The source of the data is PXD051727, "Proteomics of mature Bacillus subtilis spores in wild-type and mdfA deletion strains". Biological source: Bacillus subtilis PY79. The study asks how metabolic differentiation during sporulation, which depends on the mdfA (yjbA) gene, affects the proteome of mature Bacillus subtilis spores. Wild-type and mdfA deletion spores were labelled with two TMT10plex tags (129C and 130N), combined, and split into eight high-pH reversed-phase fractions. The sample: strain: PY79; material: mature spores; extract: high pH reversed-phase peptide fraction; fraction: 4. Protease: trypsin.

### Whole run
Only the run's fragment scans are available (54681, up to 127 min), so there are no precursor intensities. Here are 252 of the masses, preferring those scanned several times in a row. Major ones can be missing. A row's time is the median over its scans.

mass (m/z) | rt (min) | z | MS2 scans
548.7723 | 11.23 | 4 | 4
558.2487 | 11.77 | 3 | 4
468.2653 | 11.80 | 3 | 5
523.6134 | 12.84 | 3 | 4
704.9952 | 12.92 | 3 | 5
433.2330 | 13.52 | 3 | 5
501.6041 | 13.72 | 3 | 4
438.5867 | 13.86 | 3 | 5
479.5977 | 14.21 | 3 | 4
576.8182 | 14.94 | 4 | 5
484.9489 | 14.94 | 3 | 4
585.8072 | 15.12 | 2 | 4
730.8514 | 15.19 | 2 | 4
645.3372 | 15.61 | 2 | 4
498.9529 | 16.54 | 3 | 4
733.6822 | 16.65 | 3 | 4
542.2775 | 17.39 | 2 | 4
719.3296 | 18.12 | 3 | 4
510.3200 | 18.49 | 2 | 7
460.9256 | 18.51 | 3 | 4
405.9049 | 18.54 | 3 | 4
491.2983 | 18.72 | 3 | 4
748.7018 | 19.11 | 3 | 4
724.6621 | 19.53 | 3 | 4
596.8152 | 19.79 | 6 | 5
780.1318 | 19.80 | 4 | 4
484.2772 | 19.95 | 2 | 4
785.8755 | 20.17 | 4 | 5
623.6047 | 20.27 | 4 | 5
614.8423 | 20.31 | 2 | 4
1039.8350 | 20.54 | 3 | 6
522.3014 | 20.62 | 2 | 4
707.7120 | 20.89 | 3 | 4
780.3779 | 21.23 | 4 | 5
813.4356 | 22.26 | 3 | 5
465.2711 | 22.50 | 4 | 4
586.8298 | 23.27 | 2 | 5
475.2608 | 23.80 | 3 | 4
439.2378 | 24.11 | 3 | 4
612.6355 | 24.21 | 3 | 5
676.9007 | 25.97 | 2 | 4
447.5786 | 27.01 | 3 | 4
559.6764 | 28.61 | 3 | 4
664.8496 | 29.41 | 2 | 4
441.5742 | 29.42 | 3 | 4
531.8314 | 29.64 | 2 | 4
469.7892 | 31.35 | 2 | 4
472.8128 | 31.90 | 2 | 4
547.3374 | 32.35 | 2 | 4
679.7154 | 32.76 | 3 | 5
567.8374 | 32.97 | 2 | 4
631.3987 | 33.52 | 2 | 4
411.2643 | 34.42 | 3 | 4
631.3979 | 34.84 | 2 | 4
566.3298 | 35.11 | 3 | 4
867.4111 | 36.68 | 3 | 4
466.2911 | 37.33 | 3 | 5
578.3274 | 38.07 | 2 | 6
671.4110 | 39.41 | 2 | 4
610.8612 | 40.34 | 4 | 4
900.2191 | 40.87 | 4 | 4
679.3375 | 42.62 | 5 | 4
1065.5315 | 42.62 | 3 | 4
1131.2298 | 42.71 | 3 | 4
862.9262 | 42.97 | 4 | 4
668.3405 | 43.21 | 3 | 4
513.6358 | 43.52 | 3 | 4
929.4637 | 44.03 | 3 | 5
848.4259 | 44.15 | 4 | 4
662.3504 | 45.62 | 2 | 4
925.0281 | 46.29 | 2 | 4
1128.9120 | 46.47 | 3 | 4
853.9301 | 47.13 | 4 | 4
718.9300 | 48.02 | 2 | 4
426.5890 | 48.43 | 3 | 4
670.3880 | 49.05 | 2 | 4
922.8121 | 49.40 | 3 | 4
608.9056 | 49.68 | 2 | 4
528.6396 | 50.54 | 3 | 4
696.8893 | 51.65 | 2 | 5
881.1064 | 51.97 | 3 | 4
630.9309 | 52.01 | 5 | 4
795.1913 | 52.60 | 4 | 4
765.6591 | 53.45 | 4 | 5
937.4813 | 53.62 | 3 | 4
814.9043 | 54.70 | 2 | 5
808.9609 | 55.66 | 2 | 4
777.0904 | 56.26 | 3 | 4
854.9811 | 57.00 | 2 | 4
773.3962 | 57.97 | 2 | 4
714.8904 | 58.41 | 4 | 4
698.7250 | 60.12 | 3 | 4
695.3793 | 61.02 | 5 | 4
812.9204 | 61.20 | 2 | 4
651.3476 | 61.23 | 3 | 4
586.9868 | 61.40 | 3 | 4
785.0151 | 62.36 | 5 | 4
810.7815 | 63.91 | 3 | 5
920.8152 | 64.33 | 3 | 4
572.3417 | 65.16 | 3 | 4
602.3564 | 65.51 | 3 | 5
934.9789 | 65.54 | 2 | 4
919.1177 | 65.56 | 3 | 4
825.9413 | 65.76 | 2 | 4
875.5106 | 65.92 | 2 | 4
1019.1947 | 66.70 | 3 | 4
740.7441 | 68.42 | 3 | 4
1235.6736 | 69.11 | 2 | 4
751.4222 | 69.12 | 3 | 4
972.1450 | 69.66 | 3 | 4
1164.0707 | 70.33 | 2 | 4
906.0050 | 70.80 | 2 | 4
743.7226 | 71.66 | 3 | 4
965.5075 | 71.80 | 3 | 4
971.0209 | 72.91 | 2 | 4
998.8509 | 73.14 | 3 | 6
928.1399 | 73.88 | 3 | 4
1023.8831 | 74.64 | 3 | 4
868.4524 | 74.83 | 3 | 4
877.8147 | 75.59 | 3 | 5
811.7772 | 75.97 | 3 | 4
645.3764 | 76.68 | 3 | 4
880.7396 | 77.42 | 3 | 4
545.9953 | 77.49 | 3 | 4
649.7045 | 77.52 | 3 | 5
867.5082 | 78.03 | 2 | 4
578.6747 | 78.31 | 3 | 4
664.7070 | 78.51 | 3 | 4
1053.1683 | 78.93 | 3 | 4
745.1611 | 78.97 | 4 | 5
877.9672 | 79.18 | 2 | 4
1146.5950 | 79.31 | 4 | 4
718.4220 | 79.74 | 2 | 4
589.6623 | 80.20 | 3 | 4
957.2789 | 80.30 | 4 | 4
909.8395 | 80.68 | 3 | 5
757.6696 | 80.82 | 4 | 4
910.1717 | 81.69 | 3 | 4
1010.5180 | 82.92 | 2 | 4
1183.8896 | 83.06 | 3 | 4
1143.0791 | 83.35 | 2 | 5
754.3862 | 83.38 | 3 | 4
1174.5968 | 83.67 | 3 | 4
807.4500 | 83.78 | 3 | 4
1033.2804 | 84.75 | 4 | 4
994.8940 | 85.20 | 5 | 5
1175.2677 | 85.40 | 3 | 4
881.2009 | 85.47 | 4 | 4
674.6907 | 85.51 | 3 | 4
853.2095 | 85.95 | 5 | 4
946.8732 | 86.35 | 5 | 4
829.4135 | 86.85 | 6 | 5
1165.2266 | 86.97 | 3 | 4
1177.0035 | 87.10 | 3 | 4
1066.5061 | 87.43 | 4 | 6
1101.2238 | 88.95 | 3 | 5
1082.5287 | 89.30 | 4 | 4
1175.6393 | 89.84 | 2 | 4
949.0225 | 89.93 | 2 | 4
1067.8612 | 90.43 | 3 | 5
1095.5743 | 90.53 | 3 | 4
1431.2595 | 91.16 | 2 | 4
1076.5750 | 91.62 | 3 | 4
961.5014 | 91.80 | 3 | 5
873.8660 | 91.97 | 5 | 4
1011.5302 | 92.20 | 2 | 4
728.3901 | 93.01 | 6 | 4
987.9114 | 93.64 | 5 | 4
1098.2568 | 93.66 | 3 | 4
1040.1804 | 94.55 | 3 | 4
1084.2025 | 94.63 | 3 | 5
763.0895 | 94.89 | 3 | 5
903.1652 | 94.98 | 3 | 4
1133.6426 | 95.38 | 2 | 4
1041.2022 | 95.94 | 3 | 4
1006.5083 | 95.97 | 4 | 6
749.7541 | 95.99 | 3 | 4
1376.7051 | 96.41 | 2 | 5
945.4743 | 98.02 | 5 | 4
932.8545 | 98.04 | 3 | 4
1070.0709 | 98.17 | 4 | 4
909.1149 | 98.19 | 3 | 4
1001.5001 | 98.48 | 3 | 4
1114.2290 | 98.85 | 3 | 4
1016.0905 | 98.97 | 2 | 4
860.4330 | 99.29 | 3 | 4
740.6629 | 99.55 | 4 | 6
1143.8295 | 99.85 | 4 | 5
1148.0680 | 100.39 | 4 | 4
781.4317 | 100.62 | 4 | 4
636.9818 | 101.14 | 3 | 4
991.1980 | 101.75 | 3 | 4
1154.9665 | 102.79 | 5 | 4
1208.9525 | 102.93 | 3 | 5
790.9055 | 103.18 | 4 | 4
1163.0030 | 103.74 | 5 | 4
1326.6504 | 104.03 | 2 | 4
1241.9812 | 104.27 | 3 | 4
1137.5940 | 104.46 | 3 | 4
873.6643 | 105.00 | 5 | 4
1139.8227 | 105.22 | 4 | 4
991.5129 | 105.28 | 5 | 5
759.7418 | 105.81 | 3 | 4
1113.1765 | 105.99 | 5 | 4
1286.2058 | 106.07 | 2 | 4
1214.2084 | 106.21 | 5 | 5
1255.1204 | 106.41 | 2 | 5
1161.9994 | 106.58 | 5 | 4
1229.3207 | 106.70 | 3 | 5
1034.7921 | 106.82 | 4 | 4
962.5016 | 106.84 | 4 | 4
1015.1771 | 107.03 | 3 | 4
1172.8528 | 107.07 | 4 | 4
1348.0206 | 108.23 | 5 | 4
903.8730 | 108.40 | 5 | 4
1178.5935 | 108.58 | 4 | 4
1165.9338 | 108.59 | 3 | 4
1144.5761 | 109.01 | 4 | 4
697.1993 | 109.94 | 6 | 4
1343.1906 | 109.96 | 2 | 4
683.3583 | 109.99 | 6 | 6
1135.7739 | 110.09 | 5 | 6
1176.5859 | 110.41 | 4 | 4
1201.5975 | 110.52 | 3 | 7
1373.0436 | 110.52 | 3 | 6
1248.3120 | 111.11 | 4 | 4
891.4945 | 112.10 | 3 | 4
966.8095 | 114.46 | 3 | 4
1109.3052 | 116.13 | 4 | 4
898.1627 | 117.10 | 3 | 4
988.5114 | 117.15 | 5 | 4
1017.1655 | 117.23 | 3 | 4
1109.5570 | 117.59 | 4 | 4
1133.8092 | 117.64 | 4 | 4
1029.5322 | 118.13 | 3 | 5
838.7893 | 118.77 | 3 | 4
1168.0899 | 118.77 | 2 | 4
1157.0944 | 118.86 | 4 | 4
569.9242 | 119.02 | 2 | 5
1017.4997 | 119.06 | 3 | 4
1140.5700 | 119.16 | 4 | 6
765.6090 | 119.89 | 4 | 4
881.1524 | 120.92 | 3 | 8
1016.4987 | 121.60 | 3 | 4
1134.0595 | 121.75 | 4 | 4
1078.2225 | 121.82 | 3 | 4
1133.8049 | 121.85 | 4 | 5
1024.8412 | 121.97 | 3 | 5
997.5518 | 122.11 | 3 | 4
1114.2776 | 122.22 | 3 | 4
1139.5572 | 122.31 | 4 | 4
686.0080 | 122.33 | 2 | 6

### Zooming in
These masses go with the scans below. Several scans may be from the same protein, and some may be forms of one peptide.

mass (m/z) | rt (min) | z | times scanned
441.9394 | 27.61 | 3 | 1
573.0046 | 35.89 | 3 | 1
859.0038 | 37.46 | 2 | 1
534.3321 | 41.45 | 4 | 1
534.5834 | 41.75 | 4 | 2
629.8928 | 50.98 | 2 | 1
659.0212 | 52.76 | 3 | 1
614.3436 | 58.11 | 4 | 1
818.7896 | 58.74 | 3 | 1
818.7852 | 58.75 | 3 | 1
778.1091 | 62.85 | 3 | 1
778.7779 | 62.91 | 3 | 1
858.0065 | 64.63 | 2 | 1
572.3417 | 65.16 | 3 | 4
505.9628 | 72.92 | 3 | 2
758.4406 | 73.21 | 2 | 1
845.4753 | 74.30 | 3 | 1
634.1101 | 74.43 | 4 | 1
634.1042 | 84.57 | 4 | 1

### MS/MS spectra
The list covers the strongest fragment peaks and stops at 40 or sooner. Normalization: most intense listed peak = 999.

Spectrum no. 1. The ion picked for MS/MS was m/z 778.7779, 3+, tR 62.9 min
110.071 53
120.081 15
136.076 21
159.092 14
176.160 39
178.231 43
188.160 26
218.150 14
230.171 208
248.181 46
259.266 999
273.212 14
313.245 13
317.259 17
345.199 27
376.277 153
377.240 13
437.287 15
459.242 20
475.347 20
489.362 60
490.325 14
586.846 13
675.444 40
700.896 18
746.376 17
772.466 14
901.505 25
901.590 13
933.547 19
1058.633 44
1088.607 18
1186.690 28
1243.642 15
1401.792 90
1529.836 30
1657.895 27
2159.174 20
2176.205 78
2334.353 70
Explained peaks: 376.28 -> y1, 489.36 -> y2, 675.44 -> y3, 345.20 -> b1, 459.24 -> b2, 1058.63 -> b5, 1186.69 -> b7, 700.90 -> b9 2+, 1529.84 -> b10, 1657.90 -> b11, 159.09 -> Imm-W, 230.17 -> tag ion
First choice: (tmt)-DNLK(tmt)EAGVDEQWLK(tmt) via the M+2 peak
Probability correct: 0.99
Next best: none
From: UPF0702 transmembrane protein YetF (yetF, O31533)

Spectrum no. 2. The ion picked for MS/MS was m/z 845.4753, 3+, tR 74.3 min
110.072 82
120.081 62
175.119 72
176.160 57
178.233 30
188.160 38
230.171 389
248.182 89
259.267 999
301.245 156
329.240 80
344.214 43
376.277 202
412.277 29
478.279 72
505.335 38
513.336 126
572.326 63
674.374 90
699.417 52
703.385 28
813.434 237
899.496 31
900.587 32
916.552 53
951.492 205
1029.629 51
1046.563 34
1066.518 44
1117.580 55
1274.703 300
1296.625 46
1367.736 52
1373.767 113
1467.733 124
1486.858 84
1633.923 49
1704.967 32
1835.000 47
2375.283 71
Explained peaks: 376.28 -> y1, 513.34 -> y2, 699.42 -> y3, 899.50 -> y5, 1046.56 -> y6, 344.21 -> b1, 572.33 -> b3, 1274.70 -> b7, 1373.77 -> b8, 1486.86 -> b9, 1633.92 -> b10, 1704.97 -> b11, 703.39 -> DK(tmt)TE internal, 110.07 -> Imm-H, 120.08 -> Imm-F, 230.17 -> tag ion
First choice: (tmt)-NIDK(tmt)TEDVLFAEWHK(tmt) via the M+2 peak
Probability correct: 0.99
Next best: none
From: UPF0702 transmembrane protein YetF (yetF, O31533)

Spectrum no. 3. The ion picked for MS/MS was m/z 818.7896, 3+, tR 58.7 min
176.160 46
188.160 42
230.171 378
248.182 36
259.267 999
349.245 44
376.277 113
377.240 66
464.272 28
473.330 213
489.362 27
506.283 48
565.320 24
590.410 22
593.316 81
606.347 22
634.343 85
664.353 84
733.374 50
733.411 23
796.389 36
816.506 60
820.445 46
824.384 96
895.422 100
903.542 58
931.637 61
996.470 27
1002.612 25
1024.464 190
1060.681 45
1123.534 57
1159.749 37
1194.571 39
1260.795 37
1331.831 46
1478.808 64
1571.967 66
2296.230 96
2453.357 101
Explained peaks: 376.28 -> y1, 473.33 -> y2, 931.64 -> y4, 1060.68 -> y5, 1159.75 -> y6, 1260.80 -> y7, 1331.83 -> y8, 377.24 -> b1, 464.27 -> b2, 593.32 -> b3, 664.35 -> b4, 824.38 -> b5, 895.42 -> b6, 1024.46 -> b7, 1123.53 -> b8, 1194.57 -> b9, 349.25 -> a1, 565.32 -> a3, 796.39 -> a5, 996.47 -> a7, 230.17 -> tag ion
First choice: (tmt)-FSEAC(cam)AEVATVETK(tmt)PK(tmt)
Probability correct: 0.99
Next best: none
From: Translation initiation factor IF-3 (infC, P55872)

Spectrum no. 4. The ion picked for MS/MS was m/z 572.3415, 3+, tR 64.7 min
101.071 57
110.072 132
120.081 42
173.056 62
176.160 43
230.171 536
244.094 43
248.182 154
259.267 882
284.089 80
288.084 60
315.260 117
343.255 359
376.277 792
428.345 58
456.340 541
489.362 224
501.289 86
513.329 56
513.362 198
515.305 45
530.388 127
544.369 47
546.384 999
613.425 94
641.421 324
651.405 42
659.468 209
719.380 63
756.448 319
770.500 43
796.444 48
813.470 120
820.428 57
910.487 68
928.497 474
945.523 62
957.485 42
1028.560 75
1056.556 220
Explained peaks: 376.28 -> y1, 489.36 -> y2, 546.38 -> y3, 659.47 -> y4, 343.26 -> b1, 456.34 -> b2, 513.36 -> b3, 641.42 -> b4, 756.45 -> b5, 813.47 -> b6, 928.50 -> b7, 1056.56 -> b8, 770.50 -> y5-NH3, 796.44 -> b6-NH3, 910.49 -> b7-H2O, 315.26 -> a1, 428.35 -> a2, 613.43 -> a4, 1028.56 -> a8, 173.06 -> N(deam)G internal, 244.09 -> QN(deam) internal, 288.08 -> N(deam)GD internal, 101.07 -> Imm-Q, 230.17 -> tag ion
First choice: (tmt)-LIGQN(deam)GDQLGIK(tmt)
Probability correct: 0.99
Next best: none
From: Translation initiation factor IF-3 (infC, P55872)

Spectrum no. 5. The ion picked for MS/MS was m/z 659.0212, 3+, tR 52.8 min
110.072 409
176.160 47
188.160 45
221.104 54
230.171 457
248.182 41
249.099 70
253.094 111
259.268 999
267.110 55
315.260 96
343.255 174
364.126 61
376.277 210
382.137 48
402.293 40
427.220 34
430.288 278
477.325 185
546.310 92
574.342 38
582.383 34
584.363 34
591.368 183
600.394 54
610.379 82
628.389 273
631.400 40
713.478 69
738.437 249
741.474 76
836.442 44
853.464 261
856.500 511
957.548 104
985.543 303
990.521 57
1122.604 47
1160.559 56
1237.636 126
Explained peaks: 376.28 -> y1, 477.33 -> y2, 591.37 -> y3, 738.44 -> y4, 853.46 -> y5, 990.52 -> y6, 343.26 -> b1, 430.29 -> b2, 628.39 -> b4, 741.47 -> b5, 856.50 -> b6, 985.54 -> b7, 1122.60 -> b8, 1237.64 -> b9, 574.34 -> y3-NH3, 836.44 -> y5-NH3, 610.38 -> b4-H2O, 315.26 -> a1, 402.29 -> a2, 600.39 -> a4, 713.48 -> a5, 957.55 -> a7, 249.10 -> EH-H2O internal, 253.09 -> HD internal, 267.11 -> EH internal, 364.13 -> DEH-H2O internal, 382.14 -> DEH internal, 427.22 -> PTID internal, 110.07 -> Imm-H, 230.17 -> tag ion
First choice: (tmt)-LSPTIDEHDFNTK(tmt)
Probability correct: 0.99
Next best: none
From: Translation initiation factor IF-3 (infC, P55872)

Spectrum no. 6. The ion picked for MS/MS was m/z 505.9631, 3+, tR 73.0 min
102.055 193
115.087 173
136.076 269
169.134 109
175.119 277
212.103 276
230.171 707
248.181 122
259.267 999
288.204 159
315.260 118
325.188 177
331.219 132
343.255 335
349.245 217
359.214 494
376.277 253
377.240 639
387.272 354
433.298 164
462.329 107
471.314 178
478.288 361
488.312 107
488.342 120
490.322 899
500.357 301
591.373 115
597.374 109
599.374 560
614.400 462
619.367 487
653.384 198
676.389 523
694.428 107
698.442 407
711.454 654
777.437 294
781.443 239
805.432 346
Explained peaks: 175.12 -> y1, 288.20 -> y2, 387.27 -> y3, 500.36 -> y4, 614.40 -> y5, 711.45 -> y6, 377.24 -> b1, 490.32 -> b2, 619.37 -> b3, 676.39 -> b4, 805.43 -> b5, 597.37 -> y5-NH3, 694.43 -> y6-NH3, 349.25 -> a1, 462.33 -> a2, 591.37 -> a3, 777.44 -> a5, 212.10 -> PN internal, 325.19 -> PNI internal, 102.06 -> Imm-E, 230.17 -> tag ion
First choice: (tmt)-FLEGEPNIVIR
Probability correct: 0.99
Next best: none
From: UPF0702 transmembrane protein YetF (yetF, O31533)

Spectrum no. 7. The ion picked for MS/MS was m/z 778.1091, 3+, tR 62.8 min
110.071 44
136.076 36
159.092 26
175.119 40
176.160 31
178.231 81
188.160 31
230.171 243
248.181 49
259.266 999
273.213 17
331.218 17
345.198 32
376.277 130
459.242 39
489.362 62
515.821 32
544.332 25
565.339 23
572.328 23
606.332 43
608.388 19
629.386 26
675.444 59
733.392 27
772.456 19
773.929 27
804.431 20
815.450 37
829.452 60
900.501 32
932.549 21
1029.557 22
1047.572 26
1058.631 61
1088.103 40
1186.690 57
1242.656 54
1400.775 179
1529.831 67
Explained peaks: 376.28 -> y1, 489.36 -> y2, 675.44 -> y3, 932.55 -> y5, 1047.57 -> y6, 345.20 -> b1, 459.24 -> b2, 572.33 -> b3, 1058.63 -> b5, 565.34 -> b6 2+, 1186.69 -> b7, 1400.78 -> b9, 1529.83 -> b10, 829.45 -> b11 2+, 1029.56 -> y6-H2O, 544.33 -> a3, 159.09 -> Imm-W, 230.17 -> tag ion
First choice: (tmt)-DNLK(tmt)EAGVDEQWLK(tmt)
Probability correct: 0.99
Next best: none
From: UPF0702 transmembrane protein YetF (yetF, O31533)

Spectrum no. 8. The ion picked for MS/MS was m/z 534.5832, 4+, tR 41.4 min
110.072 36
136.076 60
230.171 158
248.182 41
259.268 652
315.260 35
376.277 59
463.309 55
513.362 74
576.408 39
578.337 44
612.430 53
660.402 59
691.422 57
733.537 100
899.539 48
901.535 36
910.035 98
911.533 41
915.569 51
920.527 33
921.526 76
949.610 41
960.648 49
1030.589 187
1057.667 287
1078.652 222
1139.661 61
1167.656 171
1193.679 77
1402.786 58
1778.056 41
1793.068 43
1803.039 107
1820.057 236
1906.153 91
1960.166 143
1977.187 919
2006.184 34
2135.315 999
Explained peaks: 376.28 -> y1, 733.54 -> y2, 949.61 -> y4, 1078.65 -> y5, 1193.68 -> y6, 1793.07 -> y9, 1057.67 -> b5, 1402.79 -> b8, 463.31 -> b4-NH3 2+, 315.26 -> a1, 2135.32 -> prec, 230.17 -> tag ion
First choice: (tmt)-IEK(tmt)LN(deam)ETDK(tmt)K(tmt)
Probability correct: 0.99
Next best: none
From: Small ribosomal subunit protein uS19 (rpsS, P21476)

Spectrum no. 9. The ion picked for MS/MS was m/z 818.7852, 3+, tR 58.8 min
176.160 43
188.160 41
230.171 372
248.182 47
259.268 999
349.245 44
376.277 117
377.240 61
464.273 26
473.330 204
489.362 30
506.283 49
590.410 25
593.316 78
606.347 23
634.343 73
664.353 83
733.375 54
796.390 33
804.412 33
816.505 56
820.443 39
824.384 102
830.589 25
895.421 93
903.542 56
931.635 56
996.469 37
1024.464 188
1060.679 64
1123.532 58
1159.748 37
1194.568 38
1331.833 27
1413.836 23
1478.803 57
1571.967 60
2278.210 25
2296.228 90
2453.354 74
Same precursor as scan 3 and at about the same time. The peaks in common include that scan's b8, b9, y1, y2, y4, y5, y6 and y8.
Explained peaks: 376.28 -> y1, 473.33 -> y2, 830.59 -> y3, 931.64 -> y4, 1060.68 -> y5, 1159.75 -> y6, 1331.83 -> y8, 377.24 -> b1, 464.27 -> b2, 593.32 -> b3, 664.35 -> b4, 824.38 -> b5, 895.42 -> b6, 1024.46 -> b7, 1123.53 -> b8, 1194.57 -> b9, 349.25 -> a1, 796.39 -> a5, 996.47 -> a7, 230.17 -> tag ion
First choice: (tmt)-FSEAC(cam)AEVATVETK(tmt)PK(tmt)
Probability correct: 0.99
Next best: none
From: Translation initiation factor IF-3 (infC, P55872)

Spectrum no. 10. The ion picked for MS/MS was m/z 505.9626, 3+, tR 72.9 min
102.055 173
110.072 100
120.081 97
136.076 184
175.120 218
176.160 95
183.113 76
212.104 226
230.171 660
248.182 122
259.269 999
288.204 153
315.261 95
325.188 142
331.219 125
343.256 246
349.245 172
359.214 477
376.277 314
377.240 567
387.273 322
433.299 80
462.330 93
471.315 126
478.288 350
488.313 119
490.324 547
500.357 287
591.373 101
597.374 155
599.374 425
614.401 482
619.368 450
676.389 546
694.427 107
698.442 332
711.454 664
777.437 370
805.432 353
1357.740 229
Same precursor as scan 6 and at about the same time. The peaks in common include that scan's b4, b5, y1, y2, y3, y4, y5 and y6.
Explained peaks: 175.12 -> y1, 288.20 -> y2, 387.27 -> y3, 500.36 -> y4, 614.40 -> y5, 711.45 -> y6, 377.24 -> b1, 490.32 -> b2, 619.37 -> b3, 676.39 -> b4, 805.43 -> b5, 597.37 -> y5-NH3, 694.43 -> y6-NH3, 349.25 -> a1, 462.33 -> a2, 591.37 -> a3, 777.44 -> a5, 212.10 -> PN internal, 325.19 -> PNI internal, 102.06 -> Imm-E, 120.08 -> Imm-F, 230.17 -> tag ion
First choice: (tmt)-FLEGEPNIVIR
Probability correct: 0.99
Next best: none
From: UPF0702 transmembrane protein YetF (yetF, O31533)

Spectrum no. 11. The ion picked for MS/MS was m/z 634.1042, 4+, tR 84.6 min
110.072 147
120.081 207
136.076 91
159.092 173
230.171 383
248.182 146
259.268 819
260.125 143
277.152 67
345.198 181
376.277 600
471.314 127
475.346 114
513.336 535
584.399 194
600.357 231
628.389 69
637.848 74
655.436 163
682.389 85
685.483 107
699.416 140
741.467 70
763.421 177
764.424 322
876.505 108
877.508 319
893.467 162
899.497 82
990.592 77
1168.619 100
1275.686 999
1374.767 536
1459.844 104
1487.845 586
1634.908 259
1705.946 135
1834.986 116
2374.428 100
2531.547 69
Explained peaks: 376.28 -> y1, 513.34 -> y2, 699.42 -> y3, 899.50 -> y5, 345.20 -> b1, 1275.69 -> b7, 1374.77 -> b8, 1487.85 -> b9, 1634.91 -> b10, 1705.95 -> b11, 1834.99 -> b12, 682.39 -> y3-NH3, 1459.84 -> a9, 110.07 -> Imm-H, 120.08 -> Imm-F, 159.09 -> Imm-W, 230.17 -> tag ion
First choice: (tmt)-N(deam)IDK(tmt)TEDVLFAEWHK(tmt)
Probability correct: 0.99
Next best: none
From: UPF0702 transmembrane protein YetF (yetF, O31533)

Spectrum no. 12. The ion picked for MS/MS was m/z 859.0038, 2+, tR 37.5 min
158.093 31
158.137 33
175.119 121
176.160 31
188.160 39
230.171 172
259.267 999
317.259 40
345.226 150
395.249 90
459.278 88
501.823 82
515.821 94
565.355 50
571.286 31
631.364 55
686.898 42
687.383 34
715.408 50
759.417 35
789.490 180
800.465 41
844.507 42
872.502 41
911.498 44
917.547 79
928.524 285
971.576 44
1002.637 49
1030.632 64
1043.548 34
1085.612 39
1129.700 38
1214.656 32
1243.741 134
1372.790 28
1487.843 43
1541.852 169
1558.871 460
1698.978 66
Explained peaks: 175.12 -> y1, 345.23 -> y3, 687.38 -> y6, 800.47 -> y7, 928.52 -> y8, 1043.55 -> y9, 789.49 -> b3, 917.55 -> b4, 1030.63 -> b5, 515.82 -> b5 2+, 1129.70 -> b6, 565.36 -> b6 2+, 1243.74 -> b7, 1372.79 -> b8, 686.90 -> b8 2+, 715.41 -> b9 2+, 158.09 -> y1-NH3, 571.29 -> y5-NH3, 911.50 -> y8-NH3, 1002.64 -> a5, 230.17 -> tag ion
First choice: (tmt)-SK(tmt)DQLVNEGIR
Probability correct: 0.99
Next best: none
From: Translation initiation factor IF-3 (infC, P55872)

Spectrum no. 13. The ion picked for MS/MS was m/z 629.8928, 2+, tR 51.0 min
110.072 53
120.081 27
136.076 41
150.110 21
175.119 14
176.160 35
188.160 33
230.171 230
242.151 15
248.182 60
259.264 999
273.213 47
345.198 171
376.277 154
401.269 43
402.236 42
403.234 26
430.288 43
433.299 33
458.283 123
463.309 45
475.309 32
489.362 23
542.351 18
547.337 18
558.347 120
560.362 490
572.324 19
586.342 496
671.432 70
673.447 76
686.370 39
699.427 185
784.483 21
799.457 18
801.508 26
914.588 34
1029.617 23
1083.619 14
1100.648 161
Explained peaks: 376.28 -> y1, 463.31 -> y2, 560.36 -> y3, 673.45 -> y4, 801.51 -> y5, 914.59 -> y6, 345.20 -> b1, 458.28 -> b2, 586.34 -> b3, 699.43 -> b4, 542.35 -> y3-H2O, 784.48 -> y5-NH3, 430.29 -> a2, 558.35 -> a3, 671.43 -> a4, 242.15 -> LQ internal, 230.17 -> tag ion
First choice: (tmt)-DLQIPSK(tmt)
Probability correct: 0.99
Next best: none
From: UPF0702 transmembrane protein YetF (yetF, O31533)

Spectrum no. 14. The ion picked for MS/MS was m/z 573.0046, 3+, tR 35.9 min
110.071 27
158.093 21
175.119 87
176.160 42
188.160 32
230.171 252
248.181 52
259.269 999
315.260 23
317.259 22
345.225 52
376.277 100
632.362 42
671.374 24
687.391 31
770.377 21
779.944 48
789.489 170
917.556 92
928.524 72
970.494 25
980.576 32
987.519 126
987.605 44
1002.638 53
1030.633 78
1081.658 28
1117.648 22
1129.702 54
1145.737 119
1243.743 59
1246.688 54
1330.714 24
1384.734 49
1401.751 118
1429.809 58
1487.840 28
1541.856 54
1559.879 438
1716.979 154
The same neutral mass as scan 12, in a different charge state, but 2 min earlier. Recurring here: scan 12's b3, b4, b5, b6, b7, y1, y3 and y8.
Explained peaks: 175.12 -> y1, 345.23 -> y3, 928.52 -> y8, 789.49 -> b3, 917.56 -> b4, 1030.63 -> b5, 1129.70 -> b6, 1243.74 -> b7, 1429.81 -> b9, 158.09 -> y1-NH3, 1002.64 -> a5, 230.17 -> tag ion
First choice: (tmt)-SK(tmt)DQLVNEGIR
Probability correct: 0.99
Next best: none
From: Translation initiation factor IF-3 (infC, P55872)

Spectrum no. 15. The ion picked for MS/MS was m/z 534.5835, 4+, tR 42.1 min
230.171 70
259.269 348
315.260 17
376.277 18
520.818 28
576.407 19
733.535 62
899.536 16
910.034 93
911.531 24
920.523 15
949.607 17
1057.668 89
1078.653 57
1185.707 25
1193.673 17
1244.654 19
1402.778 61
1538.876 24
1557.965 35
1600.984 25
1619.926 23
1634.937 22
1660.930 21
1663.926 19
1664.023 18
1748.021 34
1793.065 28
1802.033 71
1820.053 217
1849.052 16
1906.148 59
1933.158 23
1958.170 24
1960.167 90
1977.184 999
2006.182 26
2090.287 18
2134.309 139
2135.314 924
Same precursor as scan 8. Shared peaks include scan 8's b5, b8, y1, y2, y4, y5, y6 and y9.
Explained peaks: 376.28 -> y1, 733.54 -> y2, 949.61 -> y4, 1078.65 -> y5, 1193.67 -> y6, 1664.02 -> y8, 1793.07 -> y9, 1057.67 -> b5, 1402.78 -> b8, 315.26 -> a1, 2135.31 -> prec, 230.17 -> tag ion
First choice: (tmt)-IEK(tmt)LN(deam)ETDK(tmt)K(tmt)
Probability correct: 0.90
Next best: none
From: Small ribosomal subunit protein uS19 (rpsS, P21476)

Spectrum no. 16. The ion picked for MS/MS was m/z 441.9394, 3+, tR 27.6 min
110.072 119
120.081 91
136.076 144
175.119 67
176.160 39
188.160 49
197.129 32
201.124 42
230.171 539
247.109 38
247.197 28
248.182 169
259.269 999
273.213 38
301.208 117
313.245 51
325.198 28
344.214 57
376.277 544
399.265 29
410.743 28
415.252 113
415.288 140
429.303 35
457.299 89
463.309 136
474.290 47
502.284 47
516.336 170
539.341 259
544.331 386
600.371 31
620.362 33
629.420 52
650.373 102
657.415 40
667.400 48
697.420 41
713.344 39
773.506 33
Explained peaks: 376.28 -> y1, 539.34 -> y2, 667.40 -> y3, 415.29 -> b2, 544.33 -> b3, 657.42 -> b4, 650.37 -> y3-NH3, 516.34 -> a3, 629.42 -> a4, 136.08 -> Imm-Y, 230.17 -> tag ion
First choice: K(tmt)GELQYK(tmt)
Probability correct: 0.80
Next best: something else (0.20)
From: UPF0702 transmembrane protein YetF (yetF, O31533), if the peptide is right

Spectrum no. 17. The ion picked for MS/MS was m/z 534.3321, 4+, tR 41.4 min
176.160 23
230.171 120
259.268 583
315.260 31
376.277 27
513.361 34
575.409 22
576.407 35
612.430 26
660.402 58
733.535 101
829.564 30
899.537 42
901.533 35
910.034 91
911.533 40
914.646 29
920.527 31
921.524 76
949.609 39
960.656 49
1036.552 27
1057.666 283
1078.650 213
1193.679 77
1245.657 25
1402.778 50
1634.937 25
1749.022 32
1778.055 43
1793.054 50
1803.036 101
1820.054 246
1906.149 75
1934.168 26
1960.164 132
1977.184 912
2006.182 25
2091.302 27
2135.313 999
Against scan 8, this peptide measures about 1.00 Da lighter. Recurring here: scan 8's y1, y2, y4 and y5.
Explained peaks: 376.28 -> y1, 733.54 -> y2, 949.61 -> y4, 1078.65 -> y5, 829.56 -> b3, 315.26 -> a1, 230.17 -> tag ion
First choice: (tmt)-IEK(tmt)LNETDK(tmt)K(tmt)
Probability correct: 0.90
Next best: none
From: Small ribosomal subunit protein uS19 (rpsS, P21476)

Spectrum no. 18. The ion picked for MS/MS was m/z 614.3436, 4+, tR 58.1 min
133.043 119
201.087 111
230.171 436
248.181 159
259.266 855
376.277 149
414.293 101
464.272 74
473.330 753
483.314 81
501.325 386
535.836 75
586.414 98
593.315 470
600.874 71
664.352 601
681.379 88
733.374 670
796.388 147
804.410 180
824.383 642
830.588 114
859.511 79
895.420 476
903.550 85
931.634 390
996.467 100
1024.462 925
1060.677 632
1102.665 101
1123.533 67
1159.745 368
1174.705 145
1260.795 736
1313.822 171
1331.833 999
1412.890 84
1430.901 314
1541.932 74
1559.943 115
Same neutral mass as scan 3, at another charge. Shared peaks include that scan's b8, y1, y2, y4, y5, y6, y7 and y8.
Explained peaks: 376.28 -> y1, 473.33 -> y2, 830.59 -> y3, 931.63 -> y4, 1060.68 -> y5, 1159.75 -> y6, 1260.80 -> y7, 1331.83 -> y8, 1430.90 -> y9, 1559.94 -> y10, 464.27 -> b2, 593.32 -> b3, 664.35 -> b4, 824.38 -> b5, 895.42 -> b6, 1024.46 -> b7, 1123.53 -> b8, 1313.82 -> y8-H2O, 1412.89 -> y9-H2O, 1541.93 -> y10-H2O, 796.39 -> a5, 996.47 -> a7, 201.09 -> EA internal, 133.04 -> Imm-C(cam), 230.17 -> tag ion
First choice: (tmt)-FSEAC(cam)AEVATVETK(tmt)PK(tmt)
Probability correct: 0.99
Next best: none
From: Translation initiation factor IF-3 (infC, P55872)

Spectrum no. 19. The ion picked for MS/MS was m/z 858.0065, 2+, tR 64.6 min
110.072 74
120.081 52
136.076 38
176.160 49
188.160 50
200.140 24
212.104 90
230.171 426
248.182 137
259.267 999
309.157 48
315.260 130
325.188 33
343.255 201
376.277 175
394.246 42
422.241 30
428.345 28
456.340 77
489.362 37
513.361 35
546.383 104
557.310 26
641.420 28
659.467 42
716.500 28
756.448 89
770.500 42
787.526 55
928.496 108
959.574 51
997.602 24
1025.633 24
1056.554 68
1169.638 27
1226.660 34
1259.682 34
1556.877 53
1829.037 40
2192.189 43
The same neutral mass as scan 4, in a different charge state and at about the same time. Recurring here: that scan's b4, b5, b7, b8, y1, y2, y3 and y4.
Explained peaks: 376.28 -> y1, 489.36 -> y2, 546.38 -> y3, 659.47 -> y4, 787.53 -> y5, 959.57 -> y7, 1259.68 -> y10, 343.26 -> b1, 456.34 -> b2, 513.36 -> b3, 641.42 -> b4, 756.45 -> b5, 928.50 -> b7, 1056.55 -> b8, 1169.64 -> b9, 1226.66 -> b10, 770.50 -> y5-NH3, 315.26 -> a1, 428.35 -> a2, 230.17 -> tag ion
First choice: (tmt)-LIGQN(deam)GDQLGIK(tmt)
Probability correct: 0.99
Next best: none
From: Translation initiation factor IF-3 (infC, P55872)

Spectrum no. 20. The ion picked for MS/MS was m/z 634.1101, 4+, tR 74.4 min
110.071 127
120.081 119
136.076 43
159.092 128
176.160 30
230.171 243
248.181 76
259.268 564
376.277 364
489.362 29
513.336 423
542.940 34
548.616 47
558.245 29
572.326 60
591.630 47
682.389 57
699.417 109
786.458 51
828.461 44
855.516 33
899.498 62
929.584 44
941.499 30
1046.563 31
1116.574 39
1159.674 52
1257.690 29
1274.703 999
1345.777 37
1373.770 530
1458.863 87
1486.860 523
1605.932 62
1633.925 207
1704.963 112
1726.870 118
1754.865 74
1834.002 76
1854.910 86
Explained peaks: 376.28 -> y1, 513.34 -> y2, 699.42 -> y3, 828.46 -> y4, 899.50 -> y5, 1046.56 -> y6, 572.33 -> b3, 929.58 -> b4, 1159.67 -> b6, 1274.70 -> b7, 1373.77 -> b8, 1486.86 -> b9, 1633.93 -> b10, 1704.96 -> b11, 1834.00 -> b12, 682.39 -> y3-NH3, 1345.78 -> a8, 1458.86 -> a9, 1605.93 -> a10, 110.07 -> Imm-H, 120.08 -> Imm-F, 159.09 -> Imm-W, 230.17 -> tag ion
First choice: (tmt)-NIDK(tmt)TEDVLFAEWHK(tmt) via the M+1 peak
Probability correct: 0.99
Next best: none
From: UPF0702 transmembrane protein YetF (yetF, O31533)

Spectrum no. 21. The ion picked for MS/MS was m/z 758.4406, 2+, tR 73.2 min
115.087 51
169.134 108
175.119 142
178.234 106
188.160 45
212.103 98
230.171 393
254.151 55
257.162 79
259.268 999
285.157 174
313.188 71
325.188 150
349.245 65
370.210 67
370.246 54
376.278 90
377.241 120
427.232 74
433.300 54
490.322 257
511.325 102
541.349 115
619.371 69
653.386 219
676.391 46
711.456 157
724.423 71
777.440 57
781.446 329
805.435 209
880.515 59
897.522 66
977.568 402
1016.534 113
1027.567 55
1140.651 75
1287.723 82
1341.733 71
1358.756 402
Same neutral mass as scan 10, at another charge and at about the same time. The peaks in common include that scan's b1, b2, b3, b4, b5, y1 and y6.
Explained peaks: 175.12 -> y1, 711.46 -> y6, 897.52 -> y8, 377.24 -> b1, 490.32 -> b2, 619.37 -> b3, 676.39 -> b4, 805.44 -> b5, 1016.53 -> b7, 370.25 -> y3-NH3, 349.25 -> a1, 777.44 -> a5, 325.19 -> PNI internal, 230.17 -> tag ion
First choice: (tmt)-FLEGEPNIVIR
Probability correct: 0.99
Next best: none
From: UPF0702 transmembrane protein YetF (yetF, O31533)

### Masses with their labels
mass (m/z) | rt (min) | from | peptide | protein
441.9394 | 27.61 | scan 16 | K(tmt)GELQYK(tmt) (uncertain) | yetF, if the peptide is right
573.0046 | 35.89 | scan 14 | (tmt)-SK(tmt)DQLVNEGIR | infC
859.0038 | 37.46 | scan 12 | (tmt)-SK(tmt)DQLVNEGIR | infC
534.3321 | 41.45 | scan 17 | (tmt)-IEK(tmt)LNETDK(tmt)K(tmt) | rpsS
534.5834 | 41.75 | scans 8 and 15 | (tmt)-IEK(tmt)LN(deam)ETDK(tmt)K(tmt) | rpsS
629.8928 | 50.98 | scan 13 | (tmt)-DLQIPSK(tmt) | yetF
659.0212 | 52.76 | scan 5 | (tmt)-LSPTIDEHDFNTK(tmt) | infC
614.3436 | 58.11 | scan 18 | (tmt)-FSEAC(cam)AEVATVETK(tmt)PK(tmt) | infC
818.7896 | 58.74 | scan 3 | (tmt)-FSEAC(cam)AEVATVETK(tmt)PK(tmt) | infC
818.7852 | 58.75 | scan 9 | (tmt)-FSEAC(cam)AEVATVETK(tmt)PK(tmt) | infC
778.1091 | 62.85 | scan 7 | (tmt)-DNLK(tmt)EAGVDEQWLK(tmt) | yetF
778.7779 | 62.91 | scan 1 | (tmt)-DNLK(tmt)EAGVDEQWLK(tmt) via the M+2 peak | yetF
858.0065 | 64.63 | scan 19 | (tmt)-LIGQN(deam)GDQLGIK(tmt) | infC
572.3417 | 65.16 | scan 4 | (tmt)-LIGQN(deam)GDQLGIK(tmt) | infC
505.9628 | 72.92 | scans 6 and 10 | (tmt)-FLEGEPNIVIR | yetF
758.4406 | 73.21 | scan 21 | (tmt)-FLEGEPNIVIR | yetF
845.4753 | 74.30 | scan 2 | (tmt)-NIDK(tmt)TEDVLFAEWHK(tmt) via the M+2 peak | yetF
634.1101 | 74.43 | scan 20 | (tmt)-NIDK(tmt)TEDVLFAEWHK(tmt) via the M+1 peak | yetF
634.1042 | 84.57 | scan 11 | (tmt)-N(deam)IDK(tmt)TEDVLFAEWHK(tmt) | yetF

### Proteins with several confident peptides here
- Scans 1, 2, 6, 7, 10, 11, 13, 20 and 21: 4 peptides of UPF0702 transmembrane protein YetF (yetF, O31533). These scans cover residues 89-99, 159-165, 182-195 and 202-216 of its 231 residues. Scan 16 may belong here too.
- Scans 3, 4, 5, 9, 12, 14, 18 and 19: 4 peptides of Translation initiation factor IF-3 (infC, P55872). These scans cover residues 3-13, 19-30, 91-103 and 141-156 of its 173 residues.